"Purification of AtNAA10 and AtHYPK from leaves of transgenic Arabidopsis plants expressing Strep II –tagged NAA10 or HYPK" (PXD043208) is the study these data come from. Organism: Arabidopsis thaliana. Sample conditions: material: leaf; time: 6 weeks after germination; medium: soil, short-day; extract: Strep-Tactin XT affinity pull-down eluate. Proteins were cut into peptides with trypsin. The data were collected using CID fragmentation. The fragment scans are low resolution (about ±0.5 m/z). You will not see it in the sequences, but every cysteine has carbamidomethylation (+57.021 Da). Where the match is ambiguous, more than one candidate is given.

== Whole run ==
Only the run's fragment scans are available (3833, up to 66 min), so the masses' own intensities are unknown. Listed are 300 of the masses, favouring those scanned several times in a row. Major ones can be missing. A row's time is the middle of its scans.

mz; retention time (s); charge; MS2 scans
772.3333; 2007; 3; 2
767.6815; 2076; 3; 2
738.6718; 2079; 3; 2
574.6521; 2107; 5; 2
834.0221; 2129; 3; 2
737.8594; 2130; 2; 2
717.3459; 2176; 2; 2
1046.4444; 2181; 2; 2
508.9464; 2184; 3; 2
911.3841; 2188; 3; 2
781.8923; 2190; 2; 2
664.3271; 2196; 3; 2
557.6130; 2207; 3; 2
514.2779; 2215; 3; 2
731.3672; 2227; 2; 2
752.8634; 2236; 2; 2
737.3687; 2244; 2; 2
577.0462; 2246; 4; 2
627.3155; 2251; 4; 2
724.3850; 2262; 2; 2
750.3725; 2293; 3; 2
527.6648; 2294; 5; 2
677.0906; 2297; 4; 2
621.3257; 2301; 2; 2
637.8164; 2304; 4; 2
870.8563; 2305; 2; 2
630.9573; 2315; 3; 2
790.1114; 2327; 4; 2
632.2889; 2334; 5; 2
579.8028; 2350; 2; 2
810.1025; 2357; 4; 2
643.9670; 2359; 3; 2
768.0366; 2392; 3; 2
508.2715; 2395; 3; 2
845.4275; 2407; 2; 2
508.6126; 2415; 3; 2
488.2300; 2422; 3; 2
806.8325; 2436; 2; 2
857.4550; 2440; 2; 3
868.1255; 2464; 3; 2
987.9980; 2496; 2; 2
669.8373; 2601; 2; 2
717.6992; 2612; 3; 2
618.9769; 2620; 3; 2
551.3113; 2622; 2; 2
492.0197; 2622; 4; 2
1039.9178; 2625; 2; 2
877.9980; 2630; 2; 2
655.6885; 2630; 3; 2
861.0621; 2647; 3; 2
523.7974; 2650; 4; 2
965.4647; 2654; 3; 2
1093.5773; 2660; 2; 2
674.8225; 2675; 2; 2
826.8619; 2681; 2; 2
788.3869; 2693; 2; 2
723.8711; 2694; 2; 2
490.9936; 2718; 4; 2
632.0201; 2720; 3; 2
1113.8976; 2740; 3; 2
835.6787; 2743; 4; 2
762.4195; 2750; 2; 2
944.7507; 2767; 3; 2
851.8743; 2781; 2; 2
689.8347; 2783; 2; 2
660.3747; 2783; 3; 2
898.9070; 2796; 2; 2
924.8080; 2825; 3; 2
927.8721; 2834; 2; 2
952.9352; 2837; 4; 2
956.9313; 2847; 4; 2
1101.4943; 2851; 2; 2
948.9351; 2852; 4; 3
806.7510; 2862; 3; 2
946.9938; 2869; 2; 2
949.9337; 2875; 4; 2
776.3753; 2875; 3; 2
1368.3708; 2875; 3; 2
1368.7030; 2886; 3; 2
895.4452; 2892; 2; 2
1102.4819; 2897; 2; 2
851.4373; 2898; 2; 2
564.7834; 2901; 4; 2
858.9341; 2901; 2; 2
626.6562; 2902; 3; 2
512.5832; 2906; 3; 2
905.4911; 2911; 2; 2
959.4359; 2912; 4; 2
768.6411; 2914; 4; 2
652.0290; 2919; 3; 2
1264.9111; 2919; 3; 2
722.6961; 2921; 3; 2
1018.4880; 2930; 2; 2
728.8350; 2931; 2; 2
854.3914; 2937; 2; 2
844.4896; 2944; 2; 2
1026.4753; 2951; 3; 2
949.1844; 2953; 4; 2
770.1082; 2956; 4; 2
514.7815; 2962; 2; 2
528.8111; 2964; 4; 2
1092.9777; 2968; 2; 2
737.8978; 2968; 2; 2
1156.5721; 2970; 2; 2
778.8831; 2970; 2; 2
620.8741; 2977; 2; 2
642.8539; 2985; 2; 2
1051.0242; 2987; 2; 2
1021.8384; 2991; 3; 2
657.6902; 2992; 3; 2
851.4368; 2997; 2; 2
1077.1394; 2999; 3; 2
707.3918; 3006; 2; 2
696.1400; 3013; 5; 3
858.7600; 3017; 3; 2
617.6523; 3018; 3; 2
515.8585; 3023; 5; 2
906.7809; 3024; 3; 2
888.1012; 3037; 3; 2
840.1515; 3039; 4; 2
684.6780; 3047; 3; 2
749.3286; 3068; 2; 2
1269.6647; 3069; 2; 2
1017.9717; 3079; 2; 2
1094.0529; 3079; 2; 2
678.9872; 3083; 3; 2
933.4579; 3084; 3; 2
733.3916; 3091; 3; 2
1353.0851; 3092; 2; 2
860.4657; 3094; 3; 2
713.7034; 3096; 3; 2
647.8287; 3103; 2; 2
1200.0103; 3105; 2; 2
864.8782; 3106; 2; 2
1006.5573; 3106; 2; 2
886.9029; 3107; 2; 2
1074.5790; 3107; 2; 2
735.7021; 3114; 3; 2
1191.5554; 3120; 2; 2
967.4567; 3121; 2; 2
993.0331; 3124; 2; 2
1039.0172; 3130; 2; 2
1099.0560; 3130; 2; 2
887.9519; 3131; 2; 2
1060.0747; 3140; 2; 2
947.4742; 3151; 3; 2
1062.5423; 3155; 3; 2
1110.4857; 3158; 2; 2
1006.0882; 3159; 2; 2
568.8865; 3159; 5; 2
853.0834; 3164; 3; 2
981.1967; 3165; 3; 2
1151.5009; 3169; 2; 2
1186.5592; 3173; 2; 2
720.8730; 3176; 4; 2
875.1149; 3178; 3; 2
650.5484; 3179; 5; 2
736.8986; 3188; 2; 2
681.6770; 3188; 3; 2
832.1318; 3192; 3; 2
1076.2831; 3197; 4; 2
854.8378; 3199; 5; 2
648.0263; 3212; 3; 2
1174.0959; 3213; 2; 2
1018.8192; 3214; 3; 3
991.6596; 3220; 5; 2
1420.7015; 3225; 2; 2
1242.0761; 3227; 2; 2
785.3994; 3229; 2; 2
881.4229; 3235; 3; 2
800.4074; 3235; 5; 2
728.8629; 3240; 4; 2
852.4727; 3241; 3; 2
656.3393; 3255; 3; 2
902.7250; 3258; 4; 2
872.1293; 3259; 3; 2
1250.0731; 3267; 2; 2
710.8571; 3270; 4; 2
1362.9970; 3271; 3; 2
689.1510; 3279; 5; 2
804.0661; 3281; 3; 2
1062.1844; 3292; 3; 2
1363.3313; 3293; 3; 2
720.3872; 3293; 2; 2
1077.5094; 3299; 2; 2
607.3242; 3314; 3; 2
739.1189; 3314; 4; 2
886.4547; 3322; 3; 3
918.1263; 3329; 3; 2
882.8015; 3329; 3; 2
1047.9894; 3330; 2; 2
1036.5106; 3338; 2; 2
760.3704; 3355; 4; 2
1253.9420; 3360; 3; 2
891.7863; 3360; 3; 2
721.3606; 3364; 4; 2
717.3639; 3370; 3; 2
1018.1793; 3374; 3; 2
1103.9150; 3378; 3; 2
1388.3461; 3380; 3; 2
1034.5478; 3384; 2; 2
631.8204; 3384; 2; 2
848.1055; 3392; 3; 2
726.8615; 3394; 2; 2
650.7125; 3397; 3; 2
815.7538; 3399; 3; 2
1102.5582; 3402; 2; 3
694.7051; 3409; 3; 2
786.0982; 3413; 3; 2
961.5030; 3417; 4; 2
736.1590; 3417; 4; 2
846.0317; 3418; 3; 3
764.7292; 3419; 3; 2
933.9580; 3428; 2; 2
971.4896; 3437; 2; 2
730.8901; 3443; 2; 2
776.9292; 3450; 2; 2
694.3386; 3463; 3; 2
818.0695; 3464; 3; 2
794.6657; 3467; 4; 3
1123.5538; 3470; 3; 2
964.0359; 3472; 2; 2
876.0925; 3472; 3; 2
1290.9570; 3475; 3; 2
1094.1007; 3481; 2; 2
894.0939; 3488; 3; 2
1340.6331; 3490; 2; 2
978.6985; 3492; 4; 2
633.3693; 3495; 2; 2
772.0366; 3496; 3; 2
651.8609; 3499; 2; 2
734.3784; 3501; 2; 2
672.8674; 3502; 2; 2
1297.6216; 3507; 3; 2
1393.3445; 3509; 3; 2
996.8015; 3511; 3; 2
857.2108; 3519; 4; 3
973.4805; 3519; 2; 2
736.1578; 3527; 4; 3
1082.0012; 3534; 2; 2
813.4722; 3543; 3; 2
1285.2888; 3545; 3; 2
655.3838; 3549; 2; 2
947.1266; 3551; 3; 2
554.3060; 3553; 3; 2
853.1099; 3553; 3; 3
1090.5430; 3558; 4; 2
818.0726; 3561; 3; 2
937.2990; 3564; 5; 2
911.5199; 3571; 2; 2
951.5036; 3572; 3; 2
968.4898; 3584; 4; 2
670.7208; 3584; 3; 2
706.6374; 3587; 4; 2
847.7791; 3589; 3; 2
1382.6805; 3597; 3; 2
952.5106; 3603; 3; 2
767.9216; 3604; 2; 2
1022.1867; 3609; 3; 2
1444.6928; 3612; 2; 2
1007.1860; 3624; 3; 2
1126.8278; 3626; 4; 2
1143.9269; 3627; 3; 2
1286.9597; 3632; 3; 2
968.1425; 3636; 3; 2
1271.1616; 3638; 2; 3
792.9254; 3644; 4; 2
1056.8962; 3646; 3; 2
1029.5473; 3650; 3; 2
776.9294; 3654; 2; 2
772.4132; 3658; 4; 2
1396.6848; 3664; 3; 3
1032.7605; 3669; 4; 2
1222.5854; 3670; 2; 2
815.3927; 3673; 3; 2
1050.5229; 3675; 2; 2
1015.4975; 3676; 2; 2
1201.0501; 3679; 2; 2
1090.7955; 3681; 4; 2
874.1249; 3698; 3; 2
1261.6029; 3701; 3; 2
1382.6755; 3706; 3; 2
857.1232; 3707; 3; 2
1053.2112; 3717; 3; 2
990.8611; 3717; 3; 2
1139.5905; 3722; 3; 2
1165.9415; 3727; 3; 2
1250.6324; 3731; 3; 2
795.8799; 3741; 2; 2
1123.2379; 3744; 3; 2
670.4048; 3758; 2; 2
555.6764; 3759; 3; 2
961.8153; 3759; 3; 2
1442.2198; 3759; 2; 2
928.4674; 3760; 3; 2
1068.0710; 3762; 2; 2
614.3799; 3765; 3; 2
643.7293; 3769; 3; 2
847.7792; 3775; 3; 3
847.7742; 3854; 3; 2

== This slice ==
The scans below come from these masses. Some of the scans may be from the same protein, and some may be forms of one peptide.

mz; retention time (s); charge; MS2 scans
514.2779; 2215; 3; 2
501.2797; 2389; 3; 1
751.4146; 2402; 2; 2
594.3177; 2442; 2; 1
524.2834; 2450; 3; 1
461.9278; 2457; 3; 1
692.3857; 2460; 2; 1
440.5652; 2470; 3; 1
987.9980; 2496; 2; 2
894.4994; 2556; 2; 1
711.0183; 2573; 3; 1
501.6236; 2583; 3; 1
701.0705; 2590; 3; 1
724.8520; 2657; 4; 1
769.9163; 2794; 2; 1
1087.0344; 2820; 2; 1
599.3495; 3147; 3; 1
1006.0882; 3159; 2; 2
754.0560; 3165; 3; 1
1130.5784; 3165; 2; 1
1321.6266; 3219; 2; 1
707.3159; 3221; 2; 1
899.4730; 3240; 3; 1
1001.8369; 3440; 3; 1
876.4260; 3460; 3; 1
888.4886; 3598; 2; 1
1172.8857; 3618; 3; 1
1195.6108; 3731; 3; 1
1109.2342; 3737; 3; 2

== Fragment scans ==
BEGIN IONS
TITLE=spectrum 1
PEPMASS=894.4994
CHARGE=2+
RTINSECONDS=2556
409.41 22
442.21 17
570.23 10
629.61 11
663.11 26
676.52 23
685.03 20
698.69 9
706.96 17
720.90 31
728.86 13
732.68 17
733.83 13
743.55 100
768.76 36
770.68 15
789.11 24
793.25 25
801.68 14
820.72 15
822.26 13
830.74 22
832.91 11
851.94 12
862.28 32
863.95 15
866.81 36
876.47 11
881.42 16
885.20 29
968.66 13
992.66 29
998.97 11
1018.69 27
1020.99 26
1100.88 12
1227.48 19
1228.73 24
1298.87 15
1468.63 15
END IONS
Suggested sequence: ALRLSGGDHIHAGTVVGK
Confidence: probable
Protein: Ribulose bisphosphate carboxylase large chain (rbcL, O03042)
Peaks accounted for: {"743.55": "b15 2+", "768.76": "y8", "770.68": "b8", "793.25": "b16 2+", "1018.69": "y10", "1228.73": "b12"}

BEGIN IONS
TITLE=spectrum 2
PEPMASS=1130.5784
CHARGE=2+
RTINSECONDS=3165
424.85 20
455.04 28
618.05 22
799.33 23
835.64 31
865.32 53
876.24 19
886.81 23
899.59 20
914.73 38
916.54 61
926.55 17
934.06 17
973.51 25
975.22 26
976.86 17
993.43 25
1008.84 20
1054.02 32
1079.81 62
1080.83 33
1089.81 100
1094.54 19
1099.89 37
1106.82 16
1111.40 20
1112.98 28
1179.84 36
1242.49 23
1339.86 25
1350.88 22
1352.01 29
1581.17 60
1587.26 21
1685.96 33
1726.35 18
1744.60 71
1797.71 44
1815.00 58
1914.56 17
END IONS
Suggested sequence: AAFNLYTETLGYKINDVEAK
Confidence: probable
Protein: N-terminal acetyltransferase A complex catalytic subunit NAA10 (NAA10, Q9FKI4)
Peaks accounted for: {"899.59": "y8-NH3", "916.54": "y8", "993.43": "b9-H2O", "1079.81": "y9", "1080.83": "y9 13C", "1106.82": "b10-H2O", "1350.88": "y12", "1581.17": "y14", "1815.00": "b16"}

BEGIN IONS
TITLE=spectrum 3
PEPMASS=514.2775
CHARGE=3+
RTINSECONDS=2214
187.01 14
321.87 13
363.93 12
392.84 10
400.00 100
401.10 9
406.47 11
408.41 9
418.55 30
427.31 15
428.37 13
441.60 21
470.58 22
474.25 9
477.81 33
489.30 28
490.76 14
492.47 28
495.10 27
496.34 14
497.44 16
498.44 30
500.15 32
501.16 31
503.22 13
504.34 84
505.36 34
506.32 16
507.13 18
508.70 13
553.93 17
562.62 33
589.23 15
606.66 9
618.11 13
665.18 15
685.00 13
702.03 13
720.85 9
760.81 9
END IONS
Suggested sequence: IPEGRTGAVAGDGGKR
Confidence: uncertain
Protein: Lipase (AN1_LOCUS22186, A0A654G1J7), if the peptide is right
Peaks accounted for: {"441.60": "b9 2+", "495.10": "y11 2+", "553.93": "b12-H2O 2+", "562.62": "b12 2+", "589.23": "y6"}

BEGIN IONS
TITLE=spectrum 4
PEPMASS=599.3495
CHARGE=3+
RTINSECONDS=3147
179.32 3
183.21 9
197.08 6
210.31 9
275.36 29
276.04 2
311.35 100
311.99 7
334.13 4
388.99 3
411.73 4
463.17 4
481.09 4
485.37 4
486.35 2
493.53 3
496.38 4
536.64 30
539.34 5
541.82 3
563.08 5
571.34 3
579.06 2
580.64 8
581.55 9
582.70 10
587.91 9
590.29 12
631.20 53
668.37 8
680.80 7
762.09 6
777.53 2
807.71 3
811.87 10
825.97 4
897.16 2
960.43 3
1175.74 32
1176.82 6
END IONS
Suggested sequence: SSFITVLVTPYVKVSR
Confidence: probable
Protein: DNA topoisomerase (ATP-hydrolyzing) (At2g13720, Q9SKH1)
Peaks accounted for: {"311.35": "y8-H2O 3+", "571.34": "y5-NH3", "581.55": "y10 2+", "631.20": "y11 2+", "811.87": "y14 2+ or b15 2+"}

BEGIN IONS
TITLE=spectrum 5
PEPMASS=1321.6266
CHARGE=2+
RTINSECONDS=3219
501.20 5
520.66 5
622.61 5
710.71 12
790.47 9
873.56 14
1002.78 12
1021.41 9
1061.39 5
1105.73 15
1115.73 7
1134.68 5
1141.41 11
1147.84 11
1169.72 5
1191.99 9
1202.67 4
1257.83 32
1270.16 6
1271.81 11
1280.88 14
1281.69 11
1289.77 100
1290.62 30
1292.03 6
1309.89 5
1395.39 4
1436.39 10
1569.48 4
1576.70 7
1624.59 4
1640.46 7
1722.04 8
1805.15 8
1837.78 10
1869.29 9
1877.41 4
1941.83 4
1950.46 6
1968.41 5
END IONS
Suggested sequence: LM[Oxidation]TAAQAAM[Oxidation]EQVYEAEYVSLHVR
Confidence: probable
Protein: N-terminal acetyltransferase A complex catalytic subunit NAA10 (NAA10, Q9FKI4)
Peaks accounted for: {"710.71": "y6", "873.56": "y7", "1002.78": "y8", "1061.39": "y18-H2O 2+", "1105.73": "y19 2+", "1141.41": "y20 2+", "1191.99": "y21 2+", "1202.67": "y10", "1722.04": "y14", "1869.29": "y15"}

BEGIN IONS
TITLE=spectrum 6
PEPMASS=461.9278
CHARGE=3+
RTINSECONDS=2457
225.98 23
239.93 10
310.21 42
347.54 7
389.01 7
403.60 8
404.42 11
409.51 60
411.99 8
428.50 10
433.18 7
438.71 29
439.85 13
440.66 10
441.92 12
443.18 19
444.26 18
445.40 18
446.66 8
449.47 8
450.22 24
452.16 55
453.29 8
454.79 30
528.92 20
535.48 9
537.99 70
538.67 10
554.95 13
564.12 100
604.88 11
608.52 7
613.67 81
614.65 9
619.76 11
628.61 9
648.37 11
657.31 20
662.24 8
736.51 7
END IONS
Suggested sequence: ASVGFKAGVKEYK
Confidence: secure
Protein: Ribulose bisphosphate carboxylase large chain (rbcL, O03042)
Peaks accounted for: {"310.21": "y2", "409.51": "b9 2+ or y11 3+", "528.92": "b11-H2O 2+", "535.48": "y9 2+", "537.99": "b11 2+", "564.12": "y10 2+", "613.67": "y11 2+", "619.76": "b12 2+", "657.31": "y12 2+"}

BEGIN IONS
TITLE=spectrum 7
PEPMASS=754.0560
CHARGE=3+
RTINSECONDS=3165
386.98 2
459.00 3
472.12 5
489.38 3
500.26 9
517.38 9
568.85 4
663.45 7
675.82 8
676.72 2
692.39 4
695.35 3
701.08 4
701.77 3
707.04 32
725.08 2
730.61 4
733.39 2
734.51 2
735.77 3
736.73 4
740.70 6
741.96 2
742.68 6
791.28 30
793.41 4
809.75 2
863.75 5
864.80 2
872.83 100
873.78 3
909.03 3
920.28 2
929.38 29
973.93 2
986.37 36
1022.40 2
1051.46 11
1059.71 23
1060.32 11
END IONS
Suggested sequence: AAFNLYTETLGYKINDVEAK
Confidence: secure
Protein: N-terminal acetyltransferase A complex catalytic subunit NAA10 (NAA10, Q9FKI4)
Peaks accounted for: {"459.00": "y8 2+", "500.26": "b5-NH3", "517.38": "b5", "568.85": "y10 2+", "675.82": "y12 2+", "707.04": "y18 3+", "740.70": "y13 2+", "791.28": "y14 2+", "793.41": "b14 2+", "872.83": "y15 2+", "929.38": "y16 2+", "986.37": "y17 2+", "1059.71": "y18 2+"}

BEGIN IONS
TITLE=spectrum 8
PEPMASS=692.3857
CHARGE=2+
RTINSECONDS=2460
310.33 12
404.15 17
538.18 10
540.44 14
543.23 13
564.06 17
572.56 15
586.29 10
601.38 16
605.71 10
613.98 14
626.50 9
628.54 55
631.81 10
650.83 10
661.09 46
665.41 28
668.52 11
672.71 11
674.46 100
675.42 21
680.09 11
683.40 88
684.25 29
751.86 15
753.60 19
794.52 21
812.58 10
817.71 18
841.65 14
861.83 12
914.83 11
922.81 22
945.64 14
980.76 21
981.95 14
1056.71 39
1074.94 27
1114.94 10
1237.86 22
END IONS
The same neutral mass as scan 6, at another charge and at about the same time. The peaks in common include scan 6's b11 2+, y2 and y10 2+.
Suggested sequence: ASVGFKAGVKEYK
Confidence: secure
Protein: Ribulose bisphosphate carboxylase large chain (rbcL, O03042)
Peaks accounted for: {"310.33": "y2", "538.18": "b11 2+", "564.06": "y10 2+", "572.56": "b6-H2O", "683.40": "precursor-H2O 2+", "794.52": "y7", "817.71": "b9", "922.81": "y8", "945.64": "b10", "1056.71": "b11-H2O", "1074.94": "b11", "1237.86": "b12"}

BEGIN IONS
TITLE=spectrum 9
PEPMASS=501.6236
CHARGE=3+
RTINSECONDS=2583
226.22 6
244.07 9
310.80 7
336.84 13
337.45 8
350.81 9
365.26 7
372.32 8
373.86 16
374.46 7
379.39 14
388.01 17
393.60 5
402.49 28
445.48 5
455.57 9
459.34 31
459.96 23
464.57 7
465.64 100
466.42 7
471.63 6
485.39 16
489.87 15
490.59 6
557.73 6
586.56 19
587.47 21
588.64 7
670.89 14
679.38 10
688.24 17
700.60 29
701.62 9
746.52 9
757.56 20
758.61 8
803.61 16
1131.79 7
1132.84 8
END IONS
Suggested sequence: YGRPLLGCTIKPK
Confidence: secure
Protein: Ribulose bisphosphate carboxylase large chain (rbcL, O03042)
Peaks accounted for: {"226.22": "y2-H2O", "350.81": "b6 2+", "372.32": "y3", "373.86": "y6 2+", "379.39": "b7 2+", "402.49": "y7 2+", "485.39": "y4", "586.56": "y5", "587.47": "b5", "588.64": "b5 13C", "670.89": "y12 2+", "700.60": "b6", "701.62": "b6 13C", "746.52": "y6", "757.56": "b7", "758.61": "b7 13C", "803.61": "y7", "1131.79": "b10"}

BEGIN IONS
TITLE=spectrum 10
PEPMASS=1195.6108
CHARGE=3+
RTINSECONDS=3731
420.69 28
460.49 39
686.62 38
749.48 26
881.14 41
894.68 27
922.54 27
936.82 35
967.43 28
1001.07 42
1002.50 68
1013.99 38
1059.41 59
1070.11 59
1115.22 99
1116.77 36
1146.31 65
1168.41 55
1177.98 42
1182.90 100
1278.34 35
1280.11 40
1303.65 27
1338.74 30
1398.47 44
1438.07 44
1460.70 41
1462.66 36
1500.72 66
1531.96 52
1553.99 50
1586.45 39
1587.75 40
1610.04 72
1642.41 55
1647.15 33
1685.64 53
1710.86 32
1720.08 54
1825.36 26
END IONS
Suggested sequence: EKN[Deamidated]SLKESSASSPELATEESISEFLTQVTTLVK picked at isotope +1
Confidence: uncertain
Protein: Biotin carboxyl carrier protein of acetyl-CoA carboxylase 1, chloroplastic (BCCP1, Q42533), if the peptide is right
Peaks accounted for: {"460.49": "y4", "881.14": "b17 2+", "936.82": "b18-H2O 2+", "1002.50": "y9", "1168.41": "y21 2+", "1462.66": "b27 2+", "1553.99": "b29-H2O 2+ or y29-H2O 2+"}

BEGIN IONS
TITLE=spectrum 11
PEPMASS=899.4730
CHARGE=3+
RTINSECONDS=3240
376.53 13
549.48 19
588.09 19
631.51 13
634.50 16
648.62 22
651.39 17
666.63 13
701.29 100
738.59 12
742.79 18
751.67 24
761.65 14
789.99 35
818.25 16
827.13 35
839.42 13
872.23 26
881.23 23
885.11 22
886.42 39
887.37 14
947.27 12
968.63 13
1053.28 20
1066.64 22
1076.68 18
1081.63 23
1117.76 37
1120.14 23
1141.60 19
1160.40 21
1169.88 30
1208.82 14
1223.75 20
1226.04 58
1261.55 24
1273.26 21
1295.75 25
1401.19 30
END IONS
Suggested sequence: M[Oxidation]NPIGKVPVLETPEGPIFESNAIAR picked at isotope +1
Confidence: outside chance
Lower-ranked matches: M[Oxidation]N[Deamidated]PIGKVPVLETPEGPIFESNAIAR - outside chance; M[Oxidation]NPIGKVPVLETPEGPIFESN[Deamidated]AIAR - outside chance
Protein: Probable elongation factor 1-gamma 2 (At1g57720, Q9FVT2), if the peptide is right
Peaks accounted for, taking the likeliest candidate: {"588.09": "y11 2+", "631.51": "y6", "648.62": "b12 2+", "701.29": "y13 2+", "738.59": "b7-H2O", "751.67": "y14 2+", "761.65": "b14 2+", "789.99": "b15 2+", "886.42": "b17-H2O 2+", "968.63": "b18 2+", "1076.68": "b20 2+", "1117.76": "y10", "1160.40": "b22-H2O 2+ or y22-H2O 2+", "1208.82": "y23-H2O 2+", "1226.04": "b23 2+", "1261.55": "b24 2+", "1295.75": "b12"}

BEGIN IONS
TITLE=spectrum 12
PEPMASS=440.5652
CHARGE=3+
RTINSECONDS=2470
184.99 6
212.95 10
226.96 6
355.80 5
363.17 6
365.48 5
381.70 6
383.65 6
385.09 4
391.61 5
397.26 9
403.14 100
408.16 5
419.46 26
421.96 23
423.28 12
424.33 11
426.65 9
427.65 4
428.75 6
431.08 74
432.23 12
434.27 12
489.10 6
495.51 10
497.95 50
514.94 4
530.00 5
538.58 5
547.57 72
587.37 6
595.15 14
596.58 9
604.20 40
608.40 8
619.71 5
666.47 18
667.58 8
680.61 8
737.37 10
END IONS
Suggested sequence: [Acetyl]-ALVM[Oxidation]HTYKGNK
Confidence: probable
Protein: Probable elongation factor 1-gamma 2 (At1g57720, Q9FVT2)
Peaks accounted for: {"226.96": "b2", "355.80": "y6 2+", "403.14": "y10 3+", "497.95": "y8 2+", "547.57": "y9 2+", "587.37": "b10 2+", "604.20": "y10 2+"}

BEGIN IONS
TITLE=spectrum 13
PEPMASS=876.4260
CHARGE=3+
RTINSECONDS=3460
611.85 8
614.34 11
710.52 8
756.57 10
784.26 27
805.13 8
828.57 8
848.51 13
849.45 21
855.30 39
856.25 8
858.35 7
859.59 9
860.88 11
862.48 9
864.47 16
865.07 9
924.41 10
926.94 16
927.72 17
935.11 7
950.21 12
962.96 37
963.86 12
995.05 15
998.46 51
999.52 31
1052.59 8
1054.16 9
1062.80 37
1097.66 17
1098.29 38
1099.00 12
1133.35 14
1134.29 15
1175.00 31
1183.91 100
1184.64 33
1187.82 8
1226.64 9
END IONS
Suggested sequence: LM[Oxidation]TAAQAAMEQ[Deamidated]VYEAEYVSLHVR
Confidence: uncertain
Lower-ranked matches: LM[Oxidation]TAAQAAMEQVYEAEYVSLHVR picked at isotope +1 - outside chance
A deamidated peptide is hard to tell from a heavier isotope of the unmodified one.
Protein: N-terminal acetyltransferase A complex catalytic subunit NAA10 (NAA10, Q9FKI4), if the peptide is right
Peaks accounted for, taking the likeliest candidate: {"614.34": "b6-H2O", "710.52": "y6", "927.72": "y15 2+", "962.96": "y16 2+", "998.46": "y17 2+", "1052.59": "b19 2+", "1062.80": "y18 2+", "1098.29": "y19 2+", "1133.35": "y20 2+", "1183.91": "y21 2+"}

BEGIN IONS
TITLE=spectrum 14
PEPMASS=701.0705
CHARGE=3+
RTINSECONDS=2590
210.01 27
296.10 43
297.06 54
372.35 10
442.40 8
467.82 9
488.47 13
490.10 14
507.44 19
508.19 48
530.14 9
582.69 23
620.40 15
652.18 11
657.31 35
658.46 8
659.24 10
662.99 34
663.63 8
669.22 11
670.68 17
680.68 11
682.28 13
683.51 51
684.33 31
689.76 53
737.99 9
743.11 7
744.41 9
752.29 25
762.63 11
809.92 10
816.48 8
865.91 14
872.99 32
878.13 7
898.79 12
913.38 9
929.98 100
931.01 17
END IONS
Suggested sequence: DKLNKYGRPLLGCTIKPK
Confidence: probable
Protein: Ribulose bisphosphate carboxylase large chain (rbcL, O03042)
Peaks accounted for: {"372.35": "y3", "488.47": "b8 2+", "582.69": "y15 3+", "620.40": "y16 3+ or b16 3+", "662.99": "y17 3+", "670.68": "y12 2+", "743.11": "y13-H2O 2+", "744.41": "b6-H2O", "752.29": "y13 2+", "865.91": "b15 2+", "872.99": "y15 2+", "929.98": "y16 2+ or b16 2+"}

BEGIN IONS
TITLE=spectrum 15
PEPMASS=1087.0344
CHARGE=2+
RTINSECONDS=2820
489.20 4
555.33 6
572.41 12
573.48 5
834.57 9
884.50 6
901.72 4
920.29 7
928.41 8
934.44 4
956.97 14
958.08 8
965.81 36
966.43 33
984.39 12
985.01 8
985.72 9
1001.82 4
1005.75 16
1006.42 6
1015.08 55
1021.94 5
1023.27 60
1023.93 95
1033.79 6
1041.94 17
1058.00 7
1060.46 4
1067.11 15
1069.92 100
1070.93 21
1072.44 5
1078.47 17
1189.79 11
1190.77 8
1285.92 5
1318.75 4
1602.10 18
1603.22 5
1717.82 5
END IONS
Suggested sequence: NEGRDLAVEGNEIIREACK
Confidence: probable
Protein: Ribulose bisphosphate carboxylase large chain (rbcL, O03042)
Peaks accounted for: {"555.33": "b5-NH3", "572.41": "b5", "573.48": "b5 13C", "965.81": "y17 2+", "984.39": "b9", "1001.82": "y8-NH3", "1041.94": "b10", "1078.47": "precursor-H2O 2+", "1189.79": "y10", "1190.77": "y10 13C", "1318.75": "y11", "1602.10": "y14", "1603.22": "y14 13C"}

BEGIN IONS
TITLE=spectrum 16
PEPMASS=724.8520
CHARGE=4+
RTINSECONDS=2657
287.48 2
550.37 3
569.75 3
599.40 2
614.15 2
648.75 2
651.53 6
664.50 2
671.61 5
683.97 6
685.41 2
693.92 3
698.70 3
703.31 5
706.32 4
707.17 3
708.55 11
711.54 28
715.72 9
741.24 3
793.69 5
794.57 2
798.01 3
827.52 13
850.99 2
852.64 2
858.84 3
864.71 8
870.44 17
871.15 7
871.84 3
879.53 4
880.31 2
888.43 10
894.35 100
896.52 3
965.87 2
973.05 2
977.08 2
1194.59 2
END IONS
Suggested sequence: MMRMTGFIVAM[Oxidation]MIAAAIFTTCVDGNK
Confidence: outside chance
Lower-ranked matches: MMRMTGFIVAMM[Oxidation]IAAAIFTTCVDGNK - outside chance; M[Oxidation]MRMTGFIVAMMIAAAIFTTCVDGNK - outside chance; MMRM[Oxidation]TGFIVAMMIAAAIFTTCVDGNK - outside chance
The fragments leave the site open.
Protein: NEP-interacting protein (DUF239) (At2g44220, F4IT63), if the peptide is right
Peaks accounted for, taking the likeliest candidate: {"550.37": "b4", "651.53": "b5", "708.55": "b6", "741.24": "y14 2+", "793.69": "y7", "794.57": "y7 13C", "827.52": "a7 or b15-H2O 2+", "871.15": "y16-H2O 2+", "894.35": "y8"}

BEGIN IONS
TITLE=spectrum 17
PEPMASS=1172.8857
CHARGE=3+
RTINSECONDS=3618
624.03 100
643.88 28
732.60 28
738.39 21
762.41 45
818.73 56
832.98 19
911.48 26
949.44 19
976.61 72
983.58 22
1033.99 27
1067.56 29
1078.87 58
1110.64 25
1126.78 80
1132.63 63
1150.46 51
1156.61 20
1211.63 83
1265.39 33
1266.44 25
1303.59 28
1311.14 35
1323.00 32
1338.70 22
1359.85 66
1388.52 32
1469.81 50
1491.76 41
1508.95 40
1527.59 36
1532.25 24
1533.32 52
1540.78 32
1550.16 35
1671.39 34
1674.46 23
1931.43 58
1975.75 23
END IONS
Suggested sequence: WNYDGSSTGQAPGEDSEVILYPQ[Deamidated]AIFRDPFR
Confidence: uncertain
Protein: Glutamine synthetase, chloroplastic/mitochondrial (GLN2, Q43127), if the peptide is right
Peaks accounted for: {"762.41": "y12 2+", "911.48": "b8", "976.61": "y16 2+", "1033.99": "y17 2+", "1126.78": "b21-H2O 2+ or y19 2+", "1150.46": "y9", "1303.59": "y23 2+ or b13-H2O", "1469.81": "y27 2+", "1527.59": "y28 2+", "1540.78": "b28-H2O 2+", "1550.16": "b28 2+", "1975.75": "b19-H2O"}

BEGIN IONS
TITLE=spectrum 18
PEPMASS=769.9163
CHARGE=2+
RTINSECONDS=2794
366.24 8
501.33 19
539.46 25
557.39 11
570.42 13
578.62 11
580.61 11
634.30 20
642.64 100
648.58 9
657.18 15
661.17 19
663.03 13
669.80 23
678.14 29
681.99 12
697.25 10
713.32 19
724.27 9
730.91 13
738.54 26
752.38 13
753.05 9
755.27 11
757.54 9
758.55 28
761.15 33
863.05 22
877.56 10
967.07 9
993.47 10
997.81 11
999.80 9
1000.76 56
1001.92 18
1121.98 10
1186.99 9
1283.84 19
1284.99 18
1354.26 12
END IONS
Suggested sequence: SPAPGEPPFIKVGDK
Confidence: secure
Protein: Biotin carboxyl carrier protein of acetyl-CoA carboxylase 1, chloroplastic (BCCP1, Q42533)
Peaks accounted for: {"539.46": "b6", "642.64": "y12 2+", "678.14": "y13 2+", "761.15": "precursor-H2O 2+", "993.47": "b10", "1000.76": "y9", "1001.92": "y9 13C", "1186.99": "y11", "1283.84": "y12", "1284.99": "y12 13C"}

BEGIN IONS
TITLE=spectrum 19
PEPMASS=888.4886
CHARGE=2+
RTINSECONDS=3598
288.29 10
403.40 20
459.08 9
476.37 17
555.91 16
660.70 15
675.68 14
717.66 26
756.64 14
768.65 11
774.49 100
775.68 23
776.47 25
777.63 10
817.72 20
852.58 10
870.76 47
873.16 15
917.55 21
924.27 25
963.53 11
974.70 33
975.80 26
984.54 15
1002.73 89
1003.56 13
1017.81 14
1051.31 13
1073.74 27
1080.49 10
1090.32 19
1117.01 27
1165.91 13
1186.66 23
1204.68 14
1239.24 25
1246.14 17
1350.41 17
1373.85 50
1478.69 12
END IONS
Suggested sequence: IIAEYIWIGGSGIDLR
Confidence: secure
Protein: Glutamine synthetase, chloroplastic/mitochondrial (GLN2, Q43127)
Peaks accounted for: {"288.29": "y2", "403.40": "y3", "660.70": "y6", "675.68": "y12 2+ or a6", "717.66": "y7", "756.64": "y8-H2O", "774.49": "y8", "775.68": "y8 13C", "974.70": "a8", "1002.73": "b8", "1003.56": "b8 13C", "1073.74": "y10", "1186.66": "y11", "1373.85": "b13", "1478.69": "y13"}

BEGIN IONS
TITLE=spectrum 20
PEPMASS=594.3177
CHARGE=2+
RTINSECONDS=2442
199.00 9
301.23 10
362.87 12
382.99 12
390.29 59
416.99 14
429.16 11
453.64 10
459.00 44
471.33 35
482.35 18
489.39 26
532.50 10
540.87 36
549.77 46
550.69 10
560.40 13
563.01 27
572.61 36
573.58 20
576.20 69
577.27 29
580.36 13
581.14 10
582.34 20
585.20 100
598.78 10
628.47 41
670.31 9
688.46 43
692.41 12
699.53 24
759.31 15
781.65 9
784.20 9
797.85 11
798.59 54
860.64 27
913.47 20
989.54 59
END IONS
Suggested sequence: VVETAQAVDGKA
Confidence: secure
Protein: N-terminal acetyltransferase A complex catalytic subunit NAA10 (NAA10, Q9FKI4)
Peaks accounted for: {"390.29": "y4", "471.33": "y5-H2O", "482.35": "b5-H2O", "489.39": "y5", "560.40": "y6", "585.20": "precursor-H2O 2+", "628.47": "b6", "688.46": "y7", "699.53": "b7", "798.59": "b8", "860.64": "y9", "913.47": "b9", "989.54": "y10"}

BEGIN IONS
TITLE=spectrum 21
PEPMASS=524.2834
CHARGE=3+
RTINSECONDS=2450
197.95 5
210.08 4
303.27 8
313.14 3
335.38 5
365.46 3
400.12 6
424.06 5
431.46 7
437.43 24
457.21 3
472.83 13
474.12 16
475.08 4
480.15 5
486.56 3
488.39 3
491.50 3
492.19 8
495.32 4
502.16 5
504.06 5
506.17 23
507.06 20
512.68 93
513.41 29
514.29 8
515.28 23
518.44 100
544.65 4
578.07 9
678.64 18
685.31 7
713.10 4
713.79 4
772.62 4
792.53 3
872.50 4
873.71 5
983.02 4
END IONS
Suggested sequence: QSSNLPAGSGQLKAGR
Confidence: secure
Protein: Flocculation protein (DUF1296) (At3g07660, Q0WUY5)
Peaks accounted for: {"365.46": "y7 2+", "431.46": "y4", "437.43": "y9 2+", "472.83": "y10 2+", "512.68": "y11-H2O 2+", "513.41": "b5-NH3", "514.29": "b5-NH3 13C", "518.44": "precursor-H2O 3+", "544.65": "y5", "578.07": "y12 2+", "678.64": "y14 2+", "873.71": "y9"}

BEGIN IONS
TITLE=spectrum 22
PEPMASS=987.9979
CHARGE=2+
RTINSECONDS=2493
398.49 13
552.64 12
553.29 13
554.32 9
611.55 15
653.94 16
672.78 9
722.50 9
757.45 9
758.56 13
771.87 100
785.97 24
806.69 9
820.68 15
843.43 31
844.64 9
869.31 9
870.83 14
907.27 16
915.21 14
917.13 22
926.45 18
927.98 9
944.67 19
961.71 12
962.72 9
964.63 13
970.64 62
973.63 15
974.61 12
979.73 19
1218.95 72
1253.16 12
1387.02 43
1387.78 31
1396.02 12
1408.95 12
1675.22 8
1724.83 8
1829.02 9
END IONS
Suggested sequence: SGSSDVRQSSNLPAGSGQLK
Confidence: probable
Protein: Flocculation protein (DUF1296) (At3g07660, Q0WUY5)
Peaks accounted for: {"771.87": "y15 2+", "870.83": "y9", "915.21": "b19 2+", "944.67": "y19 2+", "973.63": "b10-H2O", "974.61": "b10-H2O 13C", "1218.95": "b12", "1387.02": "b14", "1829.02": "b19"}

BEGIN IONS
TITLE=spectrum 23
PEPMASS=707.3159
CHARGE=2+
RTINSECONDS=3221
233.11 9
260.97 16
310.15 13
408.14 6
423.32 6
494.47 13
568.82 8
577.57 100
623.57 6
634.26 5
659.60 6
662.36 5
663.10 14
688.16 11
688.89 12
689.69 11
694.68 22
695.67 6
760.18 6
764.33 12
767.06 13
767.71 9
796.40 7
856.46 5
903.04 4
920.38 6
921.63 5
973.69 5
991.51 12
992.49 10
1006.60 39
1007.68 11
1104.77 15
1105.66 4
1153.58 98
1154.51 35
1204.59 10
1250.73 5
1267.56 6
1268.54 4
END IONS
Suggested sequence: MLRCGRADCM[Oxidation]K
Confidence: favoured
Lower-ranked matches: M[Oxidation]LRCGRADCMK - outside chance
The fragments leave the site open.
Protein: Ankyrin repeat family protein (At5g54710, A0A1R7T3B3)
Peaks accounted for, taking the likeliest candidate: {"423.32": "b7 2+", "634.26": "b10 2+", "796.40": "y6", "1267.56": "b10", "1268.54": "b10 13C"}

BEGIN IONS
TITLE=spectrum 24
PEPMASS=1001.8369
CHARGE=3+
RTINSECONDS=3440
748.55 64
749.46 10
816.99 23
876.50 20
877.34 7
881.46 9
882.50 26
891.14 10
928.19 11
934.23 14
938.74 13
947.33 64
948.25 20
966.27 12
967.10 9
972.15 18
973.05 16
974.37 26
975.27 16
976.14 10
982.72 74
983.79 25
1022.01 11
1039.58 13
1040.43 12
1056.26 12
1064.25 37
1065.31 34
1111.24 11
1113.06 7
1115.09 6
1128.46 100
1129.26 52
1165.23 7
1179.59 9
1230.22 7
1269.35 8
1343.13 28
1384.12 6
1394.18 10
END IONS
Suggested sequence: IIGFDN[Deamidated]TRQVQCISFIAYKPPSFTEA
Confidence: outside chance
Lower-ranked matches: IIGFDNTRQVQ[Deamidated]CISFIAYKPPSFTEA - outside chance; IIGFDNTRQ[Deamidated]VQCISFIAYKPPSFTEA - outside chance
The fragments leave the site open.
Protein: Ribulose bisphosphate carboxylase small subunit 2B, chloroplastic (RBCS-2B, P10797) (or a close relative), if the peptide is right
Peaks accounted for, taking the likeliest candidate: {"748.55": "y7", "749.46": "y7 13C", "876.50": "y8", "877.34": "y8 13C", "891.14": "b15 2+", "938.74": "b16-H2O 2+", "947.33": "b16 2+", "982.72": "b17 2+", "1039.58": "y9", "1064.25": "b18 2+", "1128.46": "b19 2+", "1269.35": "b22 2+", "1343.13": "b23 2+", "1384.12": "b24-H2O 2+"}

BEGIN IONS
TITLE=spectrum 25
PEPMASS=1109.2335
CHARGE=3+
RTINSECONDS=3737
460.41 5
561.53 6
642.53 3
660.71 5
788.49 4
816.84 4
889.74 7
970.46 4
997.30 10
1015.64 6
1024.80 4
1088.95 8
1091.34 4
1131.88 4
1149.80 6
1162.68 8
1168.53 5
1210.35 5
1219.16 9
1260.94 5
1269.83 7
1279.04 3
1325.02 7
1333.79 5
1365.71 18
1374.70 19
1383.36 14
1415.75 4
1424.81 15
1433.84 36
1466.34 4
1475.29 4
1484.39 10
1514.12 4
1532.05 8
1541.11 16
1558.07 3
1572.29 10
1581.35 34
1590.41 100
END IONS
Suggested sequence: NSLKESSASSPELATEESISEFLTQVTTLVK
Confidence: secure
Protein: Biotin carboxyl carrier protein of acetyl-CoA carboxylase 1, chloroplastic (BCCP1, Q42533)
Peaks accounted for: {"460.41": "y4", "561.53": "y5", "660.71": "y6", "788.49": "y7", "816.84": "b16 2+", "889.74": "y8", "1015.64": "b20-H2O 2+", "1024.80": "b20 2+", "1131.88": "y10-H2O", "1149.80": "y10", "1162.68": "b22 2+", "1168.53": "y21 2+", "1210.35": "b23-H2O 2+", "1219.16": "b23 2+", "1269.83": "b24 2+", "1279.04": "y11", "1333.79": "b25 2+", "1365.71": "y12", "1383.36": "b26 2+", "1424.81": "b27-H2O 2+", "1433.84": "b27 2+", "1484.39": "b28 2+", "1532.05": "b29-H2O 2+", "1541.11": "b29 2+", "1581.35": "b30-H2O 2+", "1590.41": "b30 2+"}

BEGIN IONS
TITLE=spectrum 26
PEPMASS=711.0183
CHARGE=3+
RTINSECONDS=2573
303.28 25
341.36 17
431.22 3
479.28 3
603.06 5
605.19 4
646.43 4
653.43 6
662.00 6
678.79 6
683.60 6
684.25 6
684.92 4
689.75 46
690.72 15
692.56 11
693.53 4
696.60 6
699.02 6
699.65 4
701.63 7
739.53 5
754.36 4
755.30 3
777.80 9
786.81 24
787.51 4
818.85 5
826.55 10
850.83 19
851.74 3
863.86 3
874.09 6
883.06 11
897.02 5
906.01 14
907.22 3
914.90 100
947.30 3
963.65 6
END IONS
Suggested sequence: FGIIKGTM[Oxidation]TTTHSYTGDQR picked at isotope +1
Confidence: probable
Peaks accounted for: {"303.28": "y2", "696.60": "b13 2+", "699.65": "b7-H2O", "739.53": "y6", "786.81": "y14 2+", "826.55": "y7", "850.83": "y15 2+", "914.90": "b17 2+"}

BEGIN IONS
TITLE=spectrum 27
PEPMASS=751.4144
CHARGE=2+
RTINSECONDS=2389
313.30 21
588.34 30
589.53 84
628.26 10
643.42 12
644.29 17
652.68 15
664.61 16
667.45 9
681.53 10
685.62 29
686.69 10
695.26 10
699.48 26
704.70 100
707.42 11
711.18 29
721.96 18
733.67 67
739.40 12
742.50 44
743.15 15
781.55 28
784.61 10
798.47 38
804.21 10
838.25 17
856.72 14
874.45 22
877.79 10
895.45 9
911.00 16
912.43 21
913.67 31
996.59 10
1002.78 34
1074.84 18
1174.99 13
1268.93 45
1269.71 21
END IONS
Against scan 20, this peptide measures about 314.19 Da heavier. The peaks in common include that scan's b6, b7, b8 and b9. Moved by the same mass: that scan's y4 to 704.70 (y7 here), y6 to 874.45 (y9 here), y7 to 1002.78 (y10 here), y9 to 1174.99 (y12 here).
Suggested sequence: VVETAQAVDGKAVSK
Confidence: secure
Protein: N-terminal acetyltransferase A complex catalytic subunit NAA10 (NAA10, Q9FKI4)
Peaks accounted for: {"589.53": "y6", "628.26": "b6", "652.68": "y13 2+", "681.53": "b7-H2O", "699.48": "b7", "704.70": "y7", "742.50": "precursor-H2O 2+", "781.55": "b8-NH3", "798.47": "b8", "856.72": "y9-H2O", "874.45": "y9", "913.67": "b9", "1002.78": "y10", "1174.99": "y12", "1268.93": "b13"}

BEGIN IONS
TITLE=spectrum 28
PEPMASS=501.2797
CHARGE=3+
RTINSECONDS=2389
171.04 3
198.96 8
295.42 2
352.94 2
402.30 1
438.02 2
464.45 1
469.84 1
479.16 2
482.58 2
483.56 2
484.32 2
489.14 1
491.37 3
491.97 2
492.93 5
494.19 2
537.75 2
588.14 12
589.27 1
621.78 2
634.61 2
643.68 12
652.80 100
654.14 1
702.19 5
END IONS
Suggested sequence: VVETAQAVDGKAVSK
Confidence: secure
Protein: N-terminal acetyltransferase A complex catalytic subunit NAA10 (NAA10, Q9FKI4)
Peaks accounted for: {"171.04": "a2", "198.96": "b2", "492.93": "y10-H2O 2+", "588.14": "y12 2+", "643.68": "y13-H2O 2+", "652.80": "y13 2+", "702.19": "y14 2+"}

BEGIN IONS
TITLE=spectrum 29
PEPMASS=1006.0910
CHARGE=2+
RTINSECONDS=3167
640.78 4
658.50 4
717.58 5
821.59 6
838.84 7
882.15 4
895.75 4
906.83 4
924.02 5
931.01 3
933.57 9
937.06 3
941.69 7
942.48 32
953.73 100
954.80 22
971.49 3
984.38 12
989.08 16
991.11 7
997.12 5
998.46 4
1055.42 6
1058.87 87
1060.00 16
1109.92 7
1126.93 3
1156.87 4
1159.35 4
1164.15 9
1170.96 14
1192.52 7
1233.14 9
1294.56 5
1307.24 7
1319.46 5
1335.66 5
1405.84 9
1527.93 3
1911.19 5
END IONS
Suggested sequence: ALAALRLEDLRIPPAYTK
Confidence: uncertain
Protein: Ribulose bisphosphate carboxylase large chain (rbcL, O03042), if the peptide is right
Peaks accounted for: {"658.50": "y6-H2O", "821.59": "b8-NH3", "838.84": "b8", "953.73": "b9", "954.80": "b9 13C", "1058.87": "y9", "1060.00": "y9 13C", "1156.87": "y10-NH3"}

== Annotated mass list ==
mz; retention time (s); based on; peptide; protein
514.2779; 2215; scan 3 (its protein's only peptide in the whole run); IPEGRTGAVAGDGGKR (only a guess); Lipase (A0A654G1J7), if the peptide is right (rests on one peptide)
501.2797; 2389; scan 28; VVETAQAVDGKAVSK; NAA10
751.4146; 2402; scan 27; VVETAQAVDGKAVSK; NAA10
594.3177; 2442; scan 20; VVETAQAVDGKA; NAA10
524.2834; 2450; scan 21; QSSNLPAGSGQLKAGR; Flocculation protein (DUF1296) (Q0WUY5)
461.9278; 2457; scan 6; ASVGFKAGVKEYK; rbcL
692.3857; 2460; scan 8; ASVGFKAGVKEYK; rbcL
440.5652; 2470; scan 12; [Acetyl]-ALVM[Oxidation]HTYKGNK; At1g57720
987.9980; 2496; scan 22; SGSSDVRQSSNLPAGSGQLK; Flocculation protein (DUF1296) (Q0WUY5)
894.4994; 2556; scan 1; ALRLSGGDHIHAGTVVGK; rbcL
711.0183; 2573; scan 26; FGIIKGTM[Oxidation]TTTHSYTGDQR picked at isotope +1; -
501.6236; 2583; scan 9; YGRPLLGCTIKPK; rbcL
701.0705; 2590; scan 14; DKLNKYGRPLLGCTIKPK; rbcL
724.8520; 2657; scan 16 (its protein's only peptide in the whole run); MMRMTGFIVAM[Oxidation]MIAAAIFTTCVDGNK (only a guess); NEP-interacting protein (DUF239) (F4IT63), if the peptide is right (rests on one peptide)
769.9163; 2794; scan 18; SPAPGEPPFIKVGDK; BCCP1
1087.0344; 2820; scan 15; NEGRDLAVEGNEIIREACK; rbcL
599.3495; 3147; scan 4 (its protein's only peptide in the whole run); SSFITVLVTPYVKVSR; DNA topoisomerase (ATP-hydrolyzing) (Q9SKH1) (rests on one peptide)
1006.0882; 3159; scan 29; ALAALRLEDLRIPPAYTK (uncertain); rbcL, if the peptide is right
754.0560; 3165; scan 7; AAFNLYTETLGYKINDVEAK; NAA10
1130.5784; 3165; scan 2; AAFNLYTETLGYKINDVEAK; NAA10
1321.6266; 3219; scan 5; LM[Oxidation]TAAQAAM[Oxidation]EQVYEAEYVSLHVR; NAA10
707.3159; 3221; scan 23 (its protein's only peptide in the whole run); MLRCGRADCM[Oxidation]K (site uncertain); Ankyrin repeat family protein (A0A1R7T3B3) (rests on one peptide)
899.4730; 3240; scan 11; M[Oxidation]NPIGKVPVLETPEGPIFESNAIAR picked at isotope +1 (only a guess); At1g57720, if the peptide is right
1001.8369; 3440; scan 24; IIGFDN[Deamidated]TRQVQCISFIAYKPPSFTEA (only a guess); RBCS-2B (or a close relative), if the peptide is right
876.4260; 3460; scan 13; LM[Oxidation]TAAQAAMEQ[Deamidated]VYEAEYVSLHVR (only a guess); NAA10, if the peptide is right
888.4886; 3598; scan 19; IIAEYIWIGGSGIDLR; GLN2
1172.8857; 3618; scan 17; WNYDGSSTGQAPGEDSEVILYPQ[Deamidated]AIFRDPFR (uncertain); GLN2, if the peptide is right
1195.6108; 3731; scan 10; EKN[Deamidated]SLKESSASSPELATEESISEFLTQVTTLVK picked at isotope +1 (only a guess); BCCP1, if the peptide is right
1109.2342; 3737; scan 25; NSLKESSASSPELATEESISEFLTQVTTLVK; BCCP1

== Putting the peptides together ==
- Scans 1, 6, 8, 9, 14 and 15: 5 peptides of Ribulose bisphosphate carboxylase large chain (rbcL, O03042). These scans cover residues 9-21, 160-177, 317-334 and 432-450 of its 479 residues. Scan 29 may belong here too.
- Scans 2, 5, 7, 20, 27 and 28: 4 peptides of N-terminal acetyltransferase A complex catalytic subunit NAA10 (NAA10, Q9FKI4). These scans cover residues 90-112, 117-136 and 178-192 of its 192 residues. Scan 13 may belong here too.
- Scans 18 and 25: 2 peptides of Biotin carboxyl carrier protein of acetyl-CoA carboxylase 1, chloroplastic (BCCP1, Q42533). These scans cover residues 90-120 and 217-231 of its 280 residues. Scan 10 may belong here too.
- Scans 21 and 22: 2 peptides of Flocculation protein (DUF1296) (At3g07660, Q0WUY5). These scans cover residues 158-180 of its 841 residues.